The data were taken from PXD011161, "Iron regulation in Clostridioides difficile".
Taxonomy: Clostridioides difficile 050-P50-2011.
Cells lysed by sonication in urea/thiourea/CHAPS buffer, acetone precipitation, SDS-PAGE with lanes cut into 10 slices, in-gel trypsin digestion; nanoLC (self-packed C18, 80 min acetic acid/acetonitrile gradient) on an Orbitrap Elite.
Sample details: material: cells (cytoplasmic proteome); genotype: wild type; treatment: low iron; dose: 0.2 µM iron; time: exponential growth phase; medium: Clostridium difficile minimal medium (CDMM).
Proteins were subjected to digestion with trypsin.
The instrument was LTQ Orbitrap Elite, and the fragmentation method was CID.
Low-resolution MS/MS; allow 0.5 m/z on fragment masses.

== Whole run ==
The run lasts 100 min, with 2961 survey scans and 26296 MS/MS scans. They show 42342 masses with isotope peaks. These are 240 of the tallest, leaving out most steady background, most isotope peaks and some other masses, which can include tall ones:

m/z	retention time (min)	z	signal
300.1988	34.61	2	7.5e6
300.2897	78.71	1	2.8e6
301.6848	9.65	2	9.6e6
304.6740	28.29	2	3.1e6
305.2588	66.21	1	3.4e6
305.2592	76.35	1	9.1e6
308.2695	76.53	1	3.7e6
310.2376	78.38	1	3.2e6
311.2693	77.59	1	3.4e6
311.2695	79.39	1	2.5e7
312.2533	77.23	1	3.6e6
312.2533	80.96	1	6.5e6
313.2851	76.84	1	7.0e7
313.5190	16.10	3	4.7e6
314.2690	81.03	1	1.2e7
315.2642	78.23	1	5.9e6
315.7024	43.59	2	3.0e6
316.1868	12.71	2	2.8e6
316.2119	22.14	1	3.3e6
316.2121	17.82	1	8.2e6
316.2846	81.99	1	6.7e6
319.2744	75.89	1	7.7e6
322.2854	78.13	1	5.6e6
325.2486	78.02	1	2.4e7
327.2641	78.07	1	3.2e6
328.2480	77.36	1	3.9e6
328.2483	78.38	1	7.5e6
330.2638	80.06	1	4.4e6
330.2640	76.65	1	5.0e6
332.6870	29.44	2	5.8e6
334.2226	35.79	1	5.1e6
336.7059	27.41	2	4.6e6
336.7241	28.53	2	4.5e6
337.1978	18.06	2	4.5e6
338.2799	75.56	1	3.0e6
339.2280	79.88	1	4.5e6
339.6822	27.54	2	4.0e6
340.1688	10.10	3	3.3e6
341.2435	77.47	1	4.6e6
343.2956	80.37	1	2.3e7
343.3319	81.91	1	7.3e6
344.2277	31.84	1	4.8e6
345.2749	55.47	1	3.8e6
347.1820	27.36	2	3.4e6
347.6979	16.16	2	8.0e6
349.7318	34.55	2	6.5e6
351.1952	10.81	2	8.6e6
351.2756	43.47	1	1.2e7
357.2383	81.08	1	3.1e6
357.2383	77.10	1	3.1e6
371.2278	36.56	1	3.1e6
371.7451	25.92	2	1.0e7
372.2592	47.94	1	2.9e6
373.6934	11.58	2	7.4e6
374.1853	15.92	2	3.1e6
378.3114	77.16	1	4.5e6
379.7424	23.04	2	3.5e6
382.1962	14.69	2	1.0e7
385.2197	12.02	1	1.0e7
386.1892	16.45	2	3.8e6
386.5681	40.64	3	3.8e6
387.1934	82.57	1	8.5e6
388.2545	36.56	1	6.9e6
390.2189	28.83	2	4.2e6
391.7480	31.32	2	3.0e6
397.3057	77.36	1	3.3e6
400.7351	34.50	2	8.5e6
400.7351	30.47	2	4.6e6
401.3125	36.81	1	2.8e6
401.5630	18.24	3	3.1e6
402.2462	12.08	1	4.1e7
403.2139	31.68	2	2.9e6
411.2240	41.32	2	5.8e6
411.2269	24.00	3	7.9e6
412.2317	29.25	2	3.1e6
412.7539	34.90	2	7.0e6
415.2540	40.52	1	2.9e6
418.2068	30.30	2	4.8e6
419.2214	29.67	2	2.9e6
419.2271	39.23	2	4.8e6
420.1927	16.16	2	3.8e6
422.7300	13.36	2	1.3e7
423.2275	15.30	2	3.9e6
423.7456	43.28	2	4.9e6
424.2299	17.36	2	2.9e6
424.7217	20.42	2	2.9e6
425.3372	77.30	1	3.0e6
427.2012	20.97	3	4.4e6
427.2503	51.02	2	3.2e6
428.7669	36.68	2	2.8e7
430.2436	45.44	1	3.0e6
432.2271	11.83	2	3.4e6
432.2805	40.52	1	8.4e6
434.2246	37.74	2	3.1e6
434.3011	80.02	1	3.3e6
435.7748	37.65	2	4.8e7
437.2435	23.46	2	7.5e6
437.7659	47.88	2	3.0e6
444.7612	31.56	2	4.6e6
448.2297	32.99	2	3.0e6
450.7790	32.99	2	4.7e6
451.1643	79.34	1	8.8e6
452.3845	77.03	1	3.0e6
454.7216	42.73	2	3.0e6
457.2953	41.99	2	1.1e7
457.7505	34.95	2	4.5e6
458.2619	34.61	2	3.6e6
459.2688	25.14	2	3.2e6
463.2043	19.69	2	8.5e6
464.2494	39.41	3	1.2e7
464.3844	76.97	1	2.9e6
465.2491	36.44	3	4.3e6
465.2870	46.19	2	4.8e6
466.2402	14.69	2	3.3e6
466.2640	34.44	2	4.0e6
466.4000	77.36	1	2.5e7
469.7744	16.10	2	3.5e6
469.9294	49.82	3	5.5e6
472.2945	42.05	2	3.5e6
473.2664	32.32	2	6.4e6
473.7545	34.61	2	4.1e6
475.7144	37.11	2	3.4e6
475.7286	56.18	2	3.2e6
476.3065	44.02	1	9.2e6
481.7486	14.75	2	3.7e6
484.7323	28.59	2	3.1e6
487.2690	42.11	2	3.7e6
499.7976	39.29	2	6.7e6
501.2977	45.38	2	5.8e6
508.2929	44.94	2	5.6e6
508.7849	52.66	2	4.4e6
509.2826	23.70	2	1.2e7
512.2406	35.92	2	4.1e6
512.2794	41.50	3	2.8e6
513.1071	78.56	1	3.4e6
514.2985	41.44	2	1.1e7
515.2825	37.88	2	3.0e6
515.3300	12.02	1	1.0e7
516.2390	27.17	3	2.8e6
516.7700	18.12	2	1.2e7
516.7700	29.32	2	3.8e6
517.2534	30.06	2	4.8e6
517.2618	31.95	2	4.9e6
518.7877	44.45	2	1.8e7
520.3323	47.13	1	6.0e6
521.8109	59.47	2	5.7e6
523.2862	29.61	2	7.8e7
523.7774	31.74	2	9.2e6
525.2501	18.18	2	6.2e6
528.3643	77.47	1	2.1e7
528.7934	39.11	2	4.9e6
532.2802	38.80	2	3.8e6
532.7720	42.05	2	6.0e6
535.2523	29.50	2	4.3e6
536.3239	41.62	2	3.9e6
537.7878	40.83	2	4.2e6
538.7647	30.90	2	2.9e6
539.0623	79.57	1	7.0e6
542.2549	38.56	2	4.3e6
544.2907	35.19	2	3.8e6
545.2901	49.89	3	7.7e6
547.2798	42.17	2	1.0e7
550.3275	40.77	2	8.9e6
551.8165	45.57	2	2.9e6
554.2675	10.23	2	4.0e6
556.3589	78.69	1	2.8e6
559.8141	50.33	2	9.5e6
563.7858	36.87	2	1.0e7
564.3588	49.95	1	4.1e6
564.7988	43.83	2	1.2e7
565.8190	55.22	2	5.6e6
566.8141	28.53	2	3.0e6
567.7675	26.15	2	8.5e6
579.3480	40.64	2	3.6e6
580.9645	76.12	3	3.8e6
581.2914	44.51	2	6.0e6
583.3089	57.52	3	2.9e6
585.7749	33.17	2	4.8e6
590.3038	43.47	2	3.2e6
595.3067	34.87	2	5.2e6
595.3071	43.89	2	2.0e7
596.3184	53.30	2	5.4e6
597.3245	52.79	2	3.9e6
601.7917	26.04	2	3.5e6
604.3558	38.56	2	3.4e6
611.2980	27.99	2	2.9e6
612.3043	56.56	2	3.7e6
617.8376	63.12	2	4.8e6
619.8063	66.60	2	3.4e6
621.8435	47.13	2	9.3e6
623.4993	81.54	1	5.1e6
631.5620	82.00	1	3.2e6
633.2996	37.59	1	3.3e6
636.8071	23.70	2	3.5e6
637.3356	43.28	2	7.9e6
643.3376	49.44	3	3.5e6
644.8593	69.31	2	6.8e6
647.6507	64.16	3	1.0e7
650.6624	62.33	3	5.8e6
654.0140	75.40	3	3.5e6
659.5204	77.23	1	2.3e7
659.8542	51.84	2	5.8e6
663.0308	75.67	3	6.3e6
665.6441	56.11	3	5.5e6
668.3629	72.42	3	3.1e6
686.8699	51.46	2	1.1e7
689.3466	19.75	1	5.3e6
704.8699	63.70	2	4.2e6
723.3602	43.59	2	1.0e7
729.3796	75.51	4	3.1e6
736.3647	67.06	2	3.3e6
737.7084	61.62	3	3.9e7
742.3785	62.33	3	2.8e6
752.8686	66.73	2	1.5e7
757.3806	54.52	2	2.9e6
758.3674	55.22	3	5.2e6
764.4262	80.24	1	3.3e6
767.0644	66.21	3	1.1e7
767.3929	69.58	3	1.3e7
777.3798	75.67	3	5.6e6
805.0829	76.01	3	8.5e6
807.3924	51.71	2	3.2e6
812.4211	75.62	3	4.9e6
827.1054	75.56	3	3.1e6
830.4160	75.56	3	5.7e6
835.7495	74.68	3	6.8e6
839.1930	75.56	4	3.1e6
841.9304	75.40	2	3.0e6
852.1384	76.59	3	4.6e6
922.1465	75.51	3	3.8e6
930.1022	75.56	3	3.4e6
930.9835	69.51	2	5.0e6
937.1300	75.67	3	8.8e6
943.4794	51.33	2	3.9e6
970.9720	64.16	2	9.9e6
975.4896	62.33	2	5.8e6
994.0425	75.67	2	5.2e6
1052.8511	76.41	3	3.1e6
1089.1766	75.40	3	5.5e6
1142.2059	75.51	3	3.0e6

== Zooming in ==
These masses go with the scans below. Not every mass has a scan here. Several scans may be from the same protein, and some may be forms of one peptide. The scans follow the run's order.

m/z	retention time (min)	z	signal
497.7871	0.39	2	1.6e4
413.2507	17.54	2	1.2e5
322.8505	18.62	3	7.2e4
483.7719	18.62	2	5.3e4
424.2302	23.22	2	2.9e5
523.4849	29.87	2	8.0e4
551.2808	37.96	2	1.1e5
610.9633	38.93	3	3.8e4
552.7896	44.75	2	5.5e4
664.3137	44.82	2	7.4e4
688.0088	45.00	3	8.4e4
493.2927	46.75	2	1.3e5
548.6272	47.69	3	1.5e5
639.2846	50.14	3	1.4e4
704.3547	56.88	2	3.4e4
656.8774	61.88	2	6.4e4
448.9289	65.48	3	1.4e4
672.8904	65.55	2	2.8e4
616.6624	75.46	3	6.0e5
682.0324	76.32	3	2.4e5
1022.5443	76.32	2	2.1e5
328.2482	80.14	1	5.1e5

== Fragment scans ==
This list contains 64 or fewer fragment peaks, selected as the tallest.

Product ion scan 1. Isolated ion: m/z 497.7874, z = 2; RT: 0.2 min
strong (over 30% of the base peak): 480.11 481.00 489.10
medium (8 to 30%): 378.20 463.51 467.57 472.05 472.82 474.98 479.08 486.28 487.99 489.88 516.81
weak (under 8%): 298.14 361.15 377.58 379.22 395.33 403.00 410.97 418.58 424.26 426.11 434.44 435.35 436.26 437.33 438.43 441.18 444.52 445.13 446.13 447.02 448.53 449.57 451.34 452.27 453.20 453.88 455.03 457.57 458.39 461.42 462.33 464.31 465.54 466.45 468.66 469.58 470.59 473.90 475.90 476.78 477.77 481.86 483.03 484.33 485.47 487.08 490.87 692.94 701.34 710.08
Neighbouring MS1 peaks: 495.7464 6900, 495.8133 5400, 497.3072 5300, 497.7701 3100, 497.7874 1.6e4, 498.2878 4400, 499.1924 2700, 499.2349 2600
Assignment: unassigned

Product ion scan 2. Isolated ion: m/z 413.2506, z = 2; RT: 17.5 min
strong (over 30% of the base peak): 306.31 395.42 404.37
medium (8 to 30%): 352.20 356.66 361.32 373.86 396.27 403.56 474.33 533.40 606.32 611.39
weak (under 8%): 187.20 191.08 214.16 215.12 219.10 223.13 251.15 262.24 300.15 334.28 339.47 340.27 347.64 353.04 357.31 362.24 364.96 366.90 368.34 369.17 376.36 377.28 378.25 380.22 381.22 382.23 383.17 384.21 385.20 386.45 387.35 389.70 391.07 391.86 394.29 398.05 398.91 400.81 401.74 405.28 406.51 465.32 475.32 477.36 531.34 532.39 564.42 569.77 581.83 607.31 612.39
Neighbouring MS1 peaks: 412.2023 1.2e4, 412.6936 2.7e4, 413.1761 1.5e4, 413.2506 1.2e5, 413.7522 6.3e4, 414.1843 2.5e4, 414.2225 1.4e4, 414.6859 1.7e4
Assignment: LTHIVSR (prob. 98%)
Explained peaks: 262.24 [y2] | 361.32 [y3] | 474.33 [y4] | 611.39 [y5] | 306.31 [y5(2+)] | 356.66 [y6(2+)] | 215.12 [b2] | 352.20 [b3] | 465.32 [b4] | 564.42 [b5] | 334.28 [b3-H2O] | 187.20 [a2] | 404.37 [precursor-H2O(2+)] | 353.04 [b3 M+1] | 362.24 [y3 M+1] | 475.32 [y4 M+1] | 612.39 [y5 M+1]

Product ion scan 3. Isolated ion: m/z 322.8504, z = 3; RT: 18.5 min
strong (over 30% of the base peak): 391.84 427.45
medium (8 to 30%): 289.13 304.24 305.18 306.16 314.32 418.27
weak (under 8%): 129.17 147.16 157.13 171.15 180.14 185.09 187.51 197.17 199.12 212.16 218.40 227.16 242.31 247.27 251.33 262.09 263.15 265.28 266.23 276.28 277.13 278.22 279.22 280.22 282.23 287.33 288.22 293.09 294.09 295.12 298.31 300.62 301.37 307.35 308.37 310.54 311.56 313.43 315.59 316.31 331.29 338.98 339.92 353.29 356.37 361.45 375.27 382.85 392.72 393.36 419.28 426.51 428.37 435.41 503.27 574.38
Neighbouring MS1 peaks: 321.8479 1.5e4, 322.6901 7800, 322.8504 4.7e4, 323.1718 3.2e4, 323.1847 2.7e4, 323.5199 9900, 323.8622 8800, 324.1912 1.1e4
Assignment: IAAHAGDIAK (prob. 99%)
Explained peaks: 574.38 [y6] | 356.37 [y7(2+)] | 391.84 [y8(2+)] | 427.45 [y9(2+)] | 185.09 [b2] | 314.32 [y3-NH3] | 418.27 [y9-H2O(2+)] | 157.13 [a2]

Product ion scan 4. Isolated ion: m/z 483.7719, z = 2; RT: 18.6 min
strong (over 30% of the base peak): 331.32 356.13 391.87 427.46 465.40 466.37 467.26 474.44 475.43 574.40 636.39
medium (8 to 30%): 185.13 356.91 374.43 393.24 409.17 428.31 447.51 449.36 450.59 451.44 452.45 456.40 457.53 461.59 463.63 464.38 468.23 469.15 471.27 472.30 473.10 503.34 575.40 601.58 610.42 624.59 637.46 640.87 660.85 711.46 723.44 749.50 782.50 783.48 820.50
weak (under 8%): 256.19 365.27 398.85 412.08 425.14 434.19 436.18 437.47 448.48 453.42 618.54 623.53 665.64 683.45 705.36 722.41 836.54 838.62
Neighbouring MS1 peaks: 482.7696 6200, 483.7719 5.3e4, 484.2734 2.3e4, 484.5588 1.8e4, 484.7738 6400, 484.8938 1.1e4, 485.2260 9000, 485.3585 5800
Same neutral mass as scan 3, in a different charge state and at about the same time. Shared peaks include scan 3's b2, y6, y7(2+), y8(2+) and y9(2+).
Assignment: IAAHAGDIAK (prob. 99%)
Explained peaks: 331.32 [y3] | 503.34 [y5] | 574.40 [y6] | 711.46 [y7] | 356.13 [y7(2+)] | 782.50 [y8] | 391.87 [y8(2+)] | 427.46 [y9(2+)] | 185.13 [b2] | 256.19 [b3] | 393.24 [b4] | 464.38 [b5] | 636.39 [b7] | 749.50 [b8] | 820.50 [b9] | 836.54 [y9-NH3] | 365.27 [a4] | 575.40 [y6 M+1] | 637.46 [b7 M+1] | 783.48 [y8 M+1]

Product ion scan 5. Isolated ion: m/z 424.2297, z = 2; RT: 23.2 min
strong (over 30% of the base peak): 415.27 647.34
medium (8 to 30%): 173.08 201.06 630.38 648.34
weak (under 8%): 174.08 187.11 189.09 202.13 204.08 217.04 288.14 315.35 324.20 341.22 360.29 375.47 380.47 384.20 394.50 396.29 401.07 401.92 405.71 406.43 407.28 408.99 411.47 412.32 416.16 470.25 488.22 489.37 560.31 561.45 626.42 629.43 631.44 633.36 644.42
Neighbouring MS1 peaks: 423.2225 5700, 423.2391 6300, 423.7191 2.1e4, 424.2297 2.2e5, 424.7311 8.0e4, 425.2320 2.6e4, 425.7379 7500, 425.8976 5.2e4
Assignment: SLSAEGVGK (prob. 99%)
Explained peaks: 204.08 [y2] | 360.29 [y4] | 489.37 [y5] | 560.31 [y6] | 647.34 [y7] | 324.20 [y7(2+)] | 201.06 [b2] | 288.14 [b3] | 644.42 [b7] | 630.38 [y7-NH3] | 173.08 [a2] | 415.27 [precursor-H2O(2+)] | 561.45 [y6 M+1] | 631.44 [y7-NH3 M+1] | 648.34 [y7 M+1]

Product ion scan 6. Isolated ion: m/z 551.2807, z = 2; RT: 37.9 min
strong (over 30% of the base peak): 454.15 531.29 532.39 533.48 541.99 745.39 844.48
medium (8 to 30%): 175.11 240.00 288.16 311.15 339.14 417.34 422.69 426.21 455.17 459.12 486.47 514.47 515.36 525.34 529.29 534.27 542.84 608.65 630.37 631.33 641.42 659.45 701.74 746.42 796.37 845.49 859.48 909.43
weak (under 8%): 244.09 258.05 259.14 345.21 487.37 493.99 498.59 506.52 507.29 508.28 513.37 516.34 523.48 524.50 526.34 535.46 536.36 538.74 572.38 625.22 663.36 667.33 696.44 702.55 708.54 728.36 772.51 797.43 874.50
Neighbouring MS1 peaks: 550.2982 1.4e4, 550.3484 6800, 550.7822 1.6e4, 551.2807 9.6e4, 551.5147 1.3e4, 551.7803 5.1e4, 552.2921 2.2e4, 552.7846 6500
Assignment: EQVDVNELR (prob. 99%)
Explained peaks: 175.11 [y1] | 288.16 [y2] | 417.34 [y3] | 531.29 [y4] | 630.37 [y5] | 745.39 [y6] | 844.48 [y7] | 422.69 [y7(2+)] | 258.05 [b2] | 513.37 [y4-H2O] | 728.36 [y6-NH3] | 339.14 [b3-H2O] | 454.15 [b4-H2O] | 667.33 [b6-H2O] | 796.37 [b7-H2O] | 909.43 [b8-H2O] | 541.99 [precursor-H2O(2+)] | 532.39 [y4 M+1] | 631.33 [y5 M+1] | 746.42 [y6 M+1] | 845.49 [y7 M+1]

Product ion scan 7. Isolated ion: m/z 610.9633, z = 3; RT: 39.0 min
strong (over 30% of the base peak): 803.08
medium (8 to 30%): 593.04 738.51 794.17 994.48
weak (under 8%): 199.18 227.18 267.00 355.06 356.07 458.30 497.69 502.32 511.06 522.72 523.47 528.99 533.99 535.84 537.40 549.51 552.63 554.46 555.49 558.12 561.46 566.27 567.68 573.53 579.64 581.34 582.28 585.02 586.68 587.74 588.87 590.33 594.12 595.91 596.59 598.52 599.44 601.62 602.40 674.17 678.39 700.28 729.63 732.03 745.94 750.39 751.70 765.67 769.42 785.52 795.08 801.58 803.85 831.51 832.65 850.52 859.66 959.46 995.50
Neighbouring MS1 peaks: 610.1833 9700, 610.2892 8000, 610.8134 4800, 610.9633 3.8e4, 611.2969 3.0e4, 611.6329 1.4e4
Assignment: IIEEDKSTNTYENFK (prob. 99%)
Explained peaks: 738.51 [y12(2+)] | 803.08 [y13(2+)] | 859.66 [y14(2+)] | 227.18 [b2] | 566.27 [b10(2+)] | 199.18 [a2] | 794.17 [y13-H2O(2+) or y13-NH3(2+)]

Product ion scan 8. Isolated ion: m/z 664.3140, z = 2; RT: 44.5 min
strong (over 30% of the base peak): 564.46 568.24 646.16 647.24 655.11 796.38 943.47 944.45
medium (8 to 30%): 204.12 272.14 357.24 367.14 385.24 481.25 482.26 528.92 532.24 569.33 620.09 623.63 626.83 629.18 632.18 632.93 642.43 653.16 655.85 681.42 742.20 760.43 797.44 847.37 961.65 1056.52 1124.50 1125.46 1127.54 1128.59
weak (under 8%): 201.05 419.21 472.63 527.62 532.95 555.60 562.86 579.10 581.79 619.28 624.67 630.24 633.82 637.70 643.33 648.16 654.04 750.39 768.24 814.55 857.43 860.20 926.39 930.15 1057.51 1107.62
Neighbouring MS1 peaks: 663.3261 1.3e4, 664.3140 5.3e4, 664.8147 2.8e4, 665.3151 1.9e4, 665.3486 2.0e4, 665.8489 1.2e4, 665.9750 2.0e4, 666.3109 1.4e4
Assignment: AEAIM[+15.9949]DLSNYGK (prob. 99%)
Explained peaks: 204.12 [y2] | 481.25 [y4] | 568.24 [y5] | 681.42 [y6] | 796.38 [y7] | 943.47 [y8] | 1056.52 [y9] | 528.92 [y9(2+)] | 1127.54 [y10] | 564.46 [y10(2+)] | 201.05 [b2] | 272.14 [b3] | 385.24 [b4] | 532.24 [b5] | 647.24 [b6] | 760.43 [b7] | 847.37 [b8] | 1124.50 [b10] | 926.39 [y8-NH3] | 1107.62 [b10-NH3] | 357.24 [a4] | 619.28 [a6] | 367.14 [y3 or b4-H2O] | 629.18 [b6-H2O or y11(2+)] | 655.11 [precursor-H2O(2+)] | 569.33 [y5 M+1] | 648.16 [b6 M+1] | 797.44 [y7 M+1] | 944.45 [y8 M+1] | 1057.51 [y9 M+1] | 1125.46 [b10 M+1] | 1128.59 [y10 M+1]

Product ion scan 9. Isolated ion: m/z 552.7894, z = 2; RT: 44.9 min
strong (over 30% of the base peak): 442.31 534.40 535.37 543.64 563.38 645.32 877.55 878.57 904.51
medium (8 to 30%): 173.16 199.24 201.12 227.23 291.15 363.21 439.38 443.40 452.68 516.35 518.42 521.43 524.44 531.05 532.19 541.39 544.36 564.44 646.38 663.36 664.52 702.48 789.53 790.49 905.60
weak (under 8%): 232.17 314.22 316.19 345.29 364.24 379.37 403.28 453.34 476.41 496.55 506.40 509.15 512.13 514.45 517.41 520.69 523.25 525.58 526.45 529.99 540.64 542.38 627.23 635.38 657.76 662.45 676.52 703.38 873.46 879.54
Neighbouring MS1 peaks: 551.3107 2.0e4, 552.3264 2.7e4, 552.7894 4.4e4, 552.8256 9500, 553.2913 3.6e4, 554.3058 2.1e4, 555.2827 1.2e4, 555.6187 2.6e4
Assignment: SIDSM[+15.9949]IPIGR (prob. 99%)
Explained peaks: 232.17 [y2] | 345.29 [y3] | 442.31 [y4] | 702.48 [y6] | 789.53 [y7] | 904.51 [y8] | 452.68 [y8(2+)] | 201.12 [b2] | 316.19 [b3] | 403.28 [b4] | 663.36 [b6] | 873.46 [b8] | 532.19 [b5-H2O] | 645.32 [b6-H2O] | 173.16 [a2] | 635.38 [a6] | 543.64 [precursor-H2O(2+)] | 443.40 [y4 M+1] | 646.38 [b6-H2O M+1] | 664.52 [b6 M+1] | 905.60 [y8 M+1]

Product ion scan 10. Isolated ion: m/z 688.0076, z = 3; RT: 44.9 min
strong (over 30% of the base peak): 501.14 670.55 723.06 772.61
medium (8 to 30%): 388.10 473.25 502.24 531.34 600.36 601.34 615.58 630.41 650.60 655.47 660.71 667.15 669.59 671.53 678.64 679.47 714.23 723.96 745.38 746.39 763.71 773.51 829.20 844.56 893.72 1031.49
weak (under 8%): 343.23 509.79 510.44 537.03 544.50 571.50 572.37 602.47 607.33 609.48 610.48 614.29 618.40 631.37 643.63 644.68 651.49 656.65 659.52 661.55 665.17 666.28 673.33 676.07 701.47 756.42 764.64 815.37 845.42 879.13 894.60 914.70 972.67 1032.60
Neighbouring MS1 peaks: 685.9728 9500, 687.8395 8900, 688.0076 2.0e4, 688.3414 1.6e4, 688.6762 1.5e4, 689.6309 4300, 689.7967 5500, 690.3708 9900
Compared with scan 6, the neutral mass is about 960.45 Da heavier. The peaks in common include that scan's y4, y5, y6 and y7.
Assignment: EM[+15.9949]EIVSQKEQVDVNELR (prob. 99%)
Explained peaks: 531.34 [y4] | 630.41 [y5] | 745.38 [y6] | 844.56 [y7] | 972.67 [y8] | 615.58 [y10(2+)] | 723.06 [y12(2+)] | 772.61 [y13(2+)] | 829.20 [y14(2+)] | 893.72 [y15(2+)] | 618.40 [b5] | 659.52 [b11(2+)] | 670.55 [y11-H2O(2+)] | 388.10 [b3-H2O] | 501.14 [b4-H2O] | 600.36 [b5-H2O] | 650.60 [b11-H2O(2+)] | 502.24 [b4-H2O M+1] | 601.34 [b5-H2O M+1] | 631.37 [y5 M+1] | 746.39 [y6 M+1] | 845.42 [y7 M+1]

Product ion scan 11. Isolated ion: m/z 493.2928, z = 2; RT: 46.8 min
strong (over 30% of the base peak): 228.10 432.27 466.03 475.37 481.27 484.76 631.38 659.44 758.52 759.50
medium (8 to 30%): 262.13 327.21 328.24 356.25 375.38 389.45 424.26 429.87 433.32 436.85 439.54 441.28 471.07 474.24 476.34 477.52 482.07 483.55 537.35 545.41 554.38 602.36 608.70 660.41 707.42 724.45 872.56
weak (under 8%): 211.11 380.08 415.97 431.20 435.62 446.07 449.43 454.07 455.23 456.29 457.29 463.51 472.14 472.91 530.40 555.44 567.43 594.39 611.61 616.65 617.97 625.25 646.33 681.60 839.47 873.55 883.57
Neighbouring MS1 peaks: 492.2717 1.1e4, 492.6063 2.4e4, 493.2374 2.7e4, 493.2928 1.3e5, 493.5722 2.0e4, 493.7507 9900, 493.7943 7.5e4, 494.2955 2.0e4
Assignment: INVNLGISR (prob. 99%)
Explained peaks: 262.13 [y2] | 375.38 [y3] | 432.27 [y4] | 545.41 [y5] | 659.44 [y6] | 758.52 [y7] | 872.56 [y8] | 436.85 [y8(2+)] | 228.10 [b2] | 327.21 [b3] | 441.28 [b4] | 554.38 [b5] | 724.45 [b7] | 211.11 [b2-NH3] | 424.26 [b4-NH3] | 537.35 [b5-NH3] | 594.39 [b6-NH3] | 707.42 [b7-NH3] | 484.76 [precursor-H2O(2+)] | 433.32 [y4 M+1] | 555.44 [b5 M+1] | 660.41 [y6 M+1] | 759.50 [y7 M+1] | 873.55 [y8 M+1]

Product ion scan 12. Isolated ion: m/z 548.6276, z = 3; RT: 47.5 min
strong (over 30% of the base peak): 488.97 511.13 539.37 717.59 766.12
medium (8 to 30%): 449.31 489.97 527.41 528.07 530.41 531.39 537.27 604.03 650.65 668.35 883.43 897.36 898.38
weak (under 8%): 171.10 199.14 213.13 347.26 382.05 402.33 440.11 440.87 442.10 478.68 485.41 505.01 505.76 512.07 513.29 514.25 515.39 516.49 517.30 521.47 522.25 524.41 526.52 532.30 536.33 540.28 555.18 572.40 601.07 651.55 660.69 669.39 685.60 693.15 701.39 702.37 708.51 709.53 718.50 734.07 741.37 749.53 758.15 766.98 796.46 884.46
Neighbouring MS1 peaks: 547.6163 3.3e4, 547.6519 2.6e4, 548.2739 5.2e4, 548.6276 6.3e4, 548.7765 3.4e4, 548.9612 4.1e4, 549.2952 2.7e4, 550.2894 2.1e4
Assignment: LPNLDDM[+15.9949]KEGIIAAK (prob. 99%)
Explained peaks: 402.33 [y4] | 572.40 [y6] | 701.39 [y7] | 488.97 [y9(2+)] | 604.03 [y11(2+)] | 717.59 [y13(2+)] | 766.12 [y14(2+)] | 511.13 [y14(3+)] | 668.35 [b6] | 749.53 [b14(2+)] | 669.39 [b6 M+1] | 702.37 [y7 M+1]

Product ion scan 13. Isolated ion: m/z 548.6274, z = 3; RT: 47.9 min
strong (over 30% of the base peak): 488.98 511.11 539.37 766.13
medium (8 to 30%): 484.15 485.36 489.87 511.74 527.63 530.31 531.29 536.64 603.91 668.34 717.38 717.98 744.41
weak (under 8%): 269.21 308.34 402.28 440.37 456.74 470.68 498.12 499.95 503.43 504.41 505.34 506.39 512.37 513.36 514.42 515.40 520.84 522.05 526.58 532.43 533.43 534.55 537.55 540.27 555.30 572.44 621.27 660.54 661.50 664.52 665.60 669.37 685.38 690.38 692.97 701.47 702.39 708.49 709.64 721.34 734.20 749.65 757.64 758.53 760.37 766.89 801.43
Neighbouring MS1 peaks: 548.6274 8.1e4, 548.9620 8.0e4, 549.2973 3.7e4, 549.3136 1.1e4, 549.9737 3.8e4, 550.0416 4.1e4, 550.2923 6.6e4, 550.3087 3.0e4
The same precursor as scan 12 and at about the same time. Shared peaks include scan 12's y4, y6, y7, y9(2+), y11(2+), y13(2+), y14(2+) and y14(3+).
Assignment: LPNLDDM[+15.9949]KEGIIAAK (prob. 99%)
Explained peaks: 402.28 [y4] | 572.44 [y6] | 701.47 [y7] | 488.98 [y9(2+)] | 603.91 [y11(2+)] | 717.38 [y13(2+)] | 766.13 [y14(2+)] | 511.11 [y14(3+)] | 668.34 [b6] | 536.64 [b9(2+)] | 669.37 [b6 M+1] | 702.39 [y7 M+1]

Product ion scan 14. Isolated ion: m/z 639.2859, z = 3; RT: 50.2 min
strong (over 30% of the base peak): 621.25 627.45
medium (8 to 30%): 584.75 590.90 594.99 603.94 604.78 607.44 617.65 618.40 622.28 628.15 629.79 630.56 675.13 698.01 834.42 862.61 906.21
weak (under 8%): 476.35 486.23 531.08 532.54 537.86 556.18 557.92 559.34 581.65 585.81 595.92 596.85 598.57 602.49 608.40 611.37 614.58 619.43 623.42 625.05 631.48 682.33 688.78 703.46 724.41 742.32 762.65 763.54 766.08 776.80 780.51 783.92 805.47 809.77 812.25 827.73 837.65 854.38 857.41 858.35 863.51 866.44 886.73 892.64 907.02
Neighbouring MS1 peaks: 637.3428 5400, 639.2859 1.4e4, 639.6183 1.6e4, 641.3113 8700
Assignment: unknown

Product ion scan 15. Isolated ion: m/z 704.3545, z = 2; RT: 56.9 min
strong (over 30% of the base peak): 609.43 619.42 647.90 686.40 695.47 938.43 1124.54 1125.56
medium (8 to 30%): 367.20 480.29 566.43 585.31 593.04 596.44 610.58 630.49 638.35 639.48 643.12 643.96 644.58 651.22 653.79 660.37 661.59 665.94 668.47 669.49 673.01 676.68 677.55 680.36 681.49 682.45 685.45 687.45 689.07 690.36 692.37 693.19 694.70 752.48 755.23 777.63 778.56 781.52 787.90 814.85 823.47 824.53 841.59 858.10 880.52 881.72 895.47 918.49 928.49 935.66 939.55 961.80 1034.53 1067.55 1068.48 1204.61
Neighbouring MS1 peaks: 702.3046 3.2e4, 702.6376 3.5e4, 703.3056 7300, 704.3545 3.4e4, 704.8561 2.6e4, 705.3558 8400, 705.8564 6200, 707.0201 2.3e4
Assignment: LGLGEDDVELYGK (prob. 99%)
Explained peaks: 367.20 [y3] | 480.29 [y4] | 609.43 [y5] | 823.47 [y7] | 938.43 [y8] | 1067.55 [y9] | 1124.54 [y10] | 619.42 [y11(2+)] | 647.90 [y12(2+)] | 585.31 [b6] | 928.49 [b9] | 1204.61 [b11] | 690.36 [y6-H2O] | 695.47 [precursor-H2O(2+)] | 824.53 [y7 M+1] | 939.55 [y8 M+1] | 1068.48 [y9 M+1] | 1125.56 [y10 M+1]

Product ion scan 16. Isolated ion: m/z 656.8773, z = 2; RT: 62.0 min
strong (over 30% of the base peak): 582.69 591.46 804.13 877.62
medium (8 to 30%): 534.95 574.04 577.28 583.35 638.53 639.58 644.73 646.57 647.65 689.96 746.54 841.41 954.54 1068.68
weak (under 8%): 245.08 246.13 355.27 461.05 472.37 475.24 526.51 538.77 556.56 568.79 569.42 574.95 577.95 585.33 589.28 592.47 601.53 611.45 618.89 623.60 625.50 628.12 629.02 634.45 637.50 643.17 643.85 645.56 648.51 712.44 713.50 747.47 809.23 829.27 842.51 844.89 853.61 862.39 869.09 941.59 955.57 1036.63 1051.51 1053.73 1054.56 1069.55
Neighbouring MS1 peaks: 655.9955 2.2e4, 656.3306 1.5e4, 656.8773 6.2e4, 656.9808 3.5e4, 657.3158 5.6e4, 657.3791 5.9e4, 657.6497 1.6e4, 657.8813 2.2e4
Assignment: KILNNEELNLI (prob. 99%)
Explained peaks: 245.08 [y2] | 472.37 [y4] | 355.27 [b3] | 583.35 [b5] | 841.41 [b7] | 954.54 [b8] | 1068.68 [b9] | 534.95 [b9(2+)] | 591.46 [b10(2+)] | 1051.51 [b9-NH3] | 647.65 [precursor-H2O(2+)] | 842.51 [b7 M+1] | 955.57 [b8 M+1] | 1069.55 [b9 M+1]

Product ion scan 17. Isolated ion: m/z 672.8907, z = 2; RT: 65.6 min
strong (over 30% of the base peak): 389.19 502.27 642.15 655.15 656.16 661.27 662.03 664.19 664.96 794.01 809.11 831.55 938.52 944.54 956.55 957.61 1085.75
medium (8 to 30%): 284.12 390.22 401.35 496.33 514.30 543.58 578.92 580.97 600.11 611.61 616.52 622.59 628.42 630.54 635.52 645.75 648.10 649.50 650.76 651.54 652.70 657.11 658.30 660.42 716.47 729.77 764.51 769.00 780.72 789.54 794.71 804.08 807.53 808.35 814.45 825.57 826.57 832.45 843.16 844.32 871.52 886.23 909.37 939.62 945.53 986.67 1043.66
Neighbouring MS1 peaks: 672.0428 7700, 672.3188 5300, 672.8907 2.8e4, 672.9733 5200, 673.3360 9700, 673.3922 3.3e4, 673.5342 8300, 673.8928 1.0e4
Assignment: TSIVIDTILNQK (prob. 99%)
Explained peaks: 389.19 [y3] | 502.27 [y4] | 716.47 [y6] | 831.55 [y7] | 944.54 [y8] | 1043.66 [y9] | 578.92 [y10(2+)] | 622.59 [y11(2+)] | 401.35 [b4] | 514.30 [b5] | 956.55 [b9] | 814.45 [y7-NH3] | 284.12 [b3-H2O] | 496.33 [b5-H2O] | 938.52 [b9-H2O] | 664.19 [precursor-H2O(2+)] | 390.22 [y3 M+1] | 832.45 [y7 M+1] | 939.62 [b9-H2O M+1] | 945.53 [y8 M+1] | 957.61 [b9 M+1]

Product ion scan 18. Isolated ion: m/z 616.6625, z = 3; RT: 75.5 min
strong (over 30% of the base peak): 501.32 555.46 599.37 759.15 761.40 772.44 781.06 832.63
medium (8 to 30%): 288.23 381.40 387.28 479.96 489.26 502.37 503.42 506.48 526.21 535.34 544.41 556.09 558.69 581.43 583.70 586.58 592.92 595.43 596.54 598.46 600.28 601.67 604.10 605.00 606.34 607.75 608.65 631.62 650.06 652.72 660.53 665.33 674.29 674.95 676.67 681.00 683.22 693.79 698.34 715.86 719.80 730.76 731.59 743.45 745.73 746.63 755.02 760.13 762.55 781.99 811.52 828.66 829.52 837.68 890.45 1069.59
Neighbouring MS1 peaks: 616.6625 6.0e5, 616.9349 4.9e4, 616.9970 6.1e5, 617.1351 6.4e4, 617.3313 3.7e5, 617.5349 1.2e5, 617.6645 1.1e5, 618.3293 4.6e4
Assignment: ELKDITEEEFLNVIR (prob. 99%)
Explained peaks: 288.23 [y2] | 387.28 [y3] | 501.32 [y4] | 761.40 [y6] | 381.40 [y6(2+)] | 890.45 [y7] | 599.37 [b5] | 479.96 [b8(2+)] | 544.41 [b9(2+)] | 674.29 [b11(2+)] | 731.59 [b12(2+)] | 781.06 [b13(2+)] | 837.68 [b14(2+)] | 743.45 [y6-H2O] | 502.37 [y4 M+1] | 600.28 [b5 M+1] | 762.55 [y6 M+1]

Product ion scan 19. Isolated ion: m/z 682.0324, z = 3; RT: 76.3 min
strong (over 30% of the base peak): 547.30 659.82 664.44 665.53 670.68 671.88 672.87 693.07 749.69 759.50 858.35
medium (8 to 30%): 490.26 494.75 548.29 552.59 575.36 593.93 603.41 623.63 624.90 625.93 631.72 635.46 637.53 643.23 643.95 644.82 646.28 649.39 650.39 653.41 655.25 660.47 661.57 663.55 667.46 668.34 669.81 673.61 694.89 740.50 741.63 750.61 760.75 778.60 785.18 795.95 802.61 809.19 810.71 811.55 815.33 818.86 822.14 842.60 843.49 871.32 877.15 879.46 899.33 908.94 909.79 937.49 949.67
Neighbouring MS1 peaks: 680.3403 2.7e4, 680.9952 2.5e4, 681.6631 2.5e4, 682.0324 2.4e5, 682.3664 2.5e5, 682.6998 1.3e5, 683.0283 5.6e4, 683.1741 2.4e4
Assignment: DSTDGVQIQELVVLGELTK (prob. 99%)
Explained peaks: 490.26 [y4] | 547.30 [y5] | 660.47 [y6] | 759.50 [y7] | 858.35 [y8] | 671.88 [y12(2+)] | 785.18 [y14(2+)] | 575.36 [b6] | 593.93 [b11(2+)] | 693.07 [b13(2+)] | 749.69 [b14(2+)] | 842.60 [b16(2+)] | 949.67 [b18(2+)] | 548.29 [y5 M+1]

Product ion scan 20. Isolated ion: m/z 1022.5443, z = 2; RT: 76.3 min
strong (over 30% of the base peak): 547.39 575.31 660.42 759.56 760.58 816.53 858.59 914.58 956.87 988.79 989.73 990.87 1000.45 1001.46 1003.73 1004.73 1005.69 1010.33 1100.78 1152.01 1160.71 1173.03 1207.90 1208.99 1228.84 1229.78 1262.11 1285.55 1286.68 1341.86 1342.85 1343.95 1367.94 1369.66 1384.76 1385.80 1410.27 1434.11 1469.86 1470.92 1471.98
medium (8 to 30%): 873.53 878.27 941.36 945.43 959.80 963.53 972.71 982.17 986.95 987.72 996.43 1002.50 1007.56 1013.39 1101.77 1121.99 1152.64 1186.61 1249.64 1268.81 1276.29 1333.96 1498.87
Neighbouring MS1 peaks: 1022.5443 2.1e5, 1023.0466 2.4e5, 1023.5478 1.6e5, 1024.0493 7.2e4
Same neutral mass as scan 19, at another charge and at about the same time. The peaks in common include that scan's b6, y5, y6, y7 and y8.
Assignment: DSTDGVQIQELVVLGELTK (prob. 90%)
Explained peaks: 547.39 [y5] | 660.42 [y6] | 759.56 [y7] | 858.59 [y8] | 1100.78 [y10] | 1228.84 [y11] | 1341.86 [y12] | 1469.86 [y13] | 575.31 [b6] | 816.53 [b8] | 1186.61 [b11] | 1384.76 [b13] | 1013.39 [precursor-H2O(2+)] | 760.58 [y7 M+1] | 1101.77 [y10 M+1] | 1229.78 [y11 M+1] | 1342.85 [y12 M+1] | 1470.92 [y13 M+1]

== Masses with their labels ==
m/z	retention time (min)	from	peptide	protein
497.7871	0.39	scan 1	unknown	-
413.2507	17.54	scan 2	LTHIVSR	thiC
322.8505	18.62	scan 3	IAAHAGDIAK	thiC
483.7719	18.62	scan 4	IAAHAGDIAK	thiC
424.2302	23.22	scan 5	SLSAEGVGK	thiC
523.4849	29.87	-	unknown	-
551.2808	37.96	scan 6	EQVDVNELR	thiC
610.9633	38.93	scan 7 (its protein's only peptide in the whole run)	IIEEDKSTNTYENFK	GdmH (A0AB74QYV3) (rests on one peptide)
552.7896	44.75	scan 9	SIDSM[+15.9949]IPIGR	atpA
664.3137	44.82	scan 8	AEAIM[+15.9949]DLSNYGK	thiC
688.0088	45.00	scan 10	EM[+15.9949]EIVSQKEQVDVNELR	thiC
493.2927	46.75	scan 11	INVNLGISR	thiC
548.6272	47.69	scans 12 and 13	LPNLDDM[+15.9949]KEGIIAAK	thiC
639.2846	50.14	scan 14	unknown	-
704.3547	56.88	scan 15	LGLGEDDVELYGK	fhs
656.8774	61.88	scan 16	KILNNEELNLI	thiC
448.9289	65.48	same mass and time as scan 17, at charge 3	TSIVIDTILNQK	atpA
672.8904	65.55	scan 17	TSIVIDTILNQK	atpA
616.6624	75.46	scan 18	ELKDITEEEFLNVIR	thiC
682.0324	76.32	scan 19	DSTDGVQIQELVVLGELTK	thiC
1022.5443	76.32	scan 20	DSTDGVQIQELVVLGELTK	thiC
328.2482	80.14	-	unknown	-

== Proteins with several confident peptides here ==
- Scans 2, 3, 4, 5, 6, 8, 10, 11, 12, 13, 16, 18, 19 and 20: 11 peptides of Phosphomethylpyrimidine synthase (thiC, Q186R0). These scans cover residues 18-34, 52-60, 66-74, 94-105, 136-150, 180-186, 235-253, 336-360 and 423-433 of its 433 residues.
- Scans 9 and 17: 2 peptides of ATP synthase subunit alpha (atpA, Q180W8). These scans cover residues 152-161 and 176-187 of its 500 residues.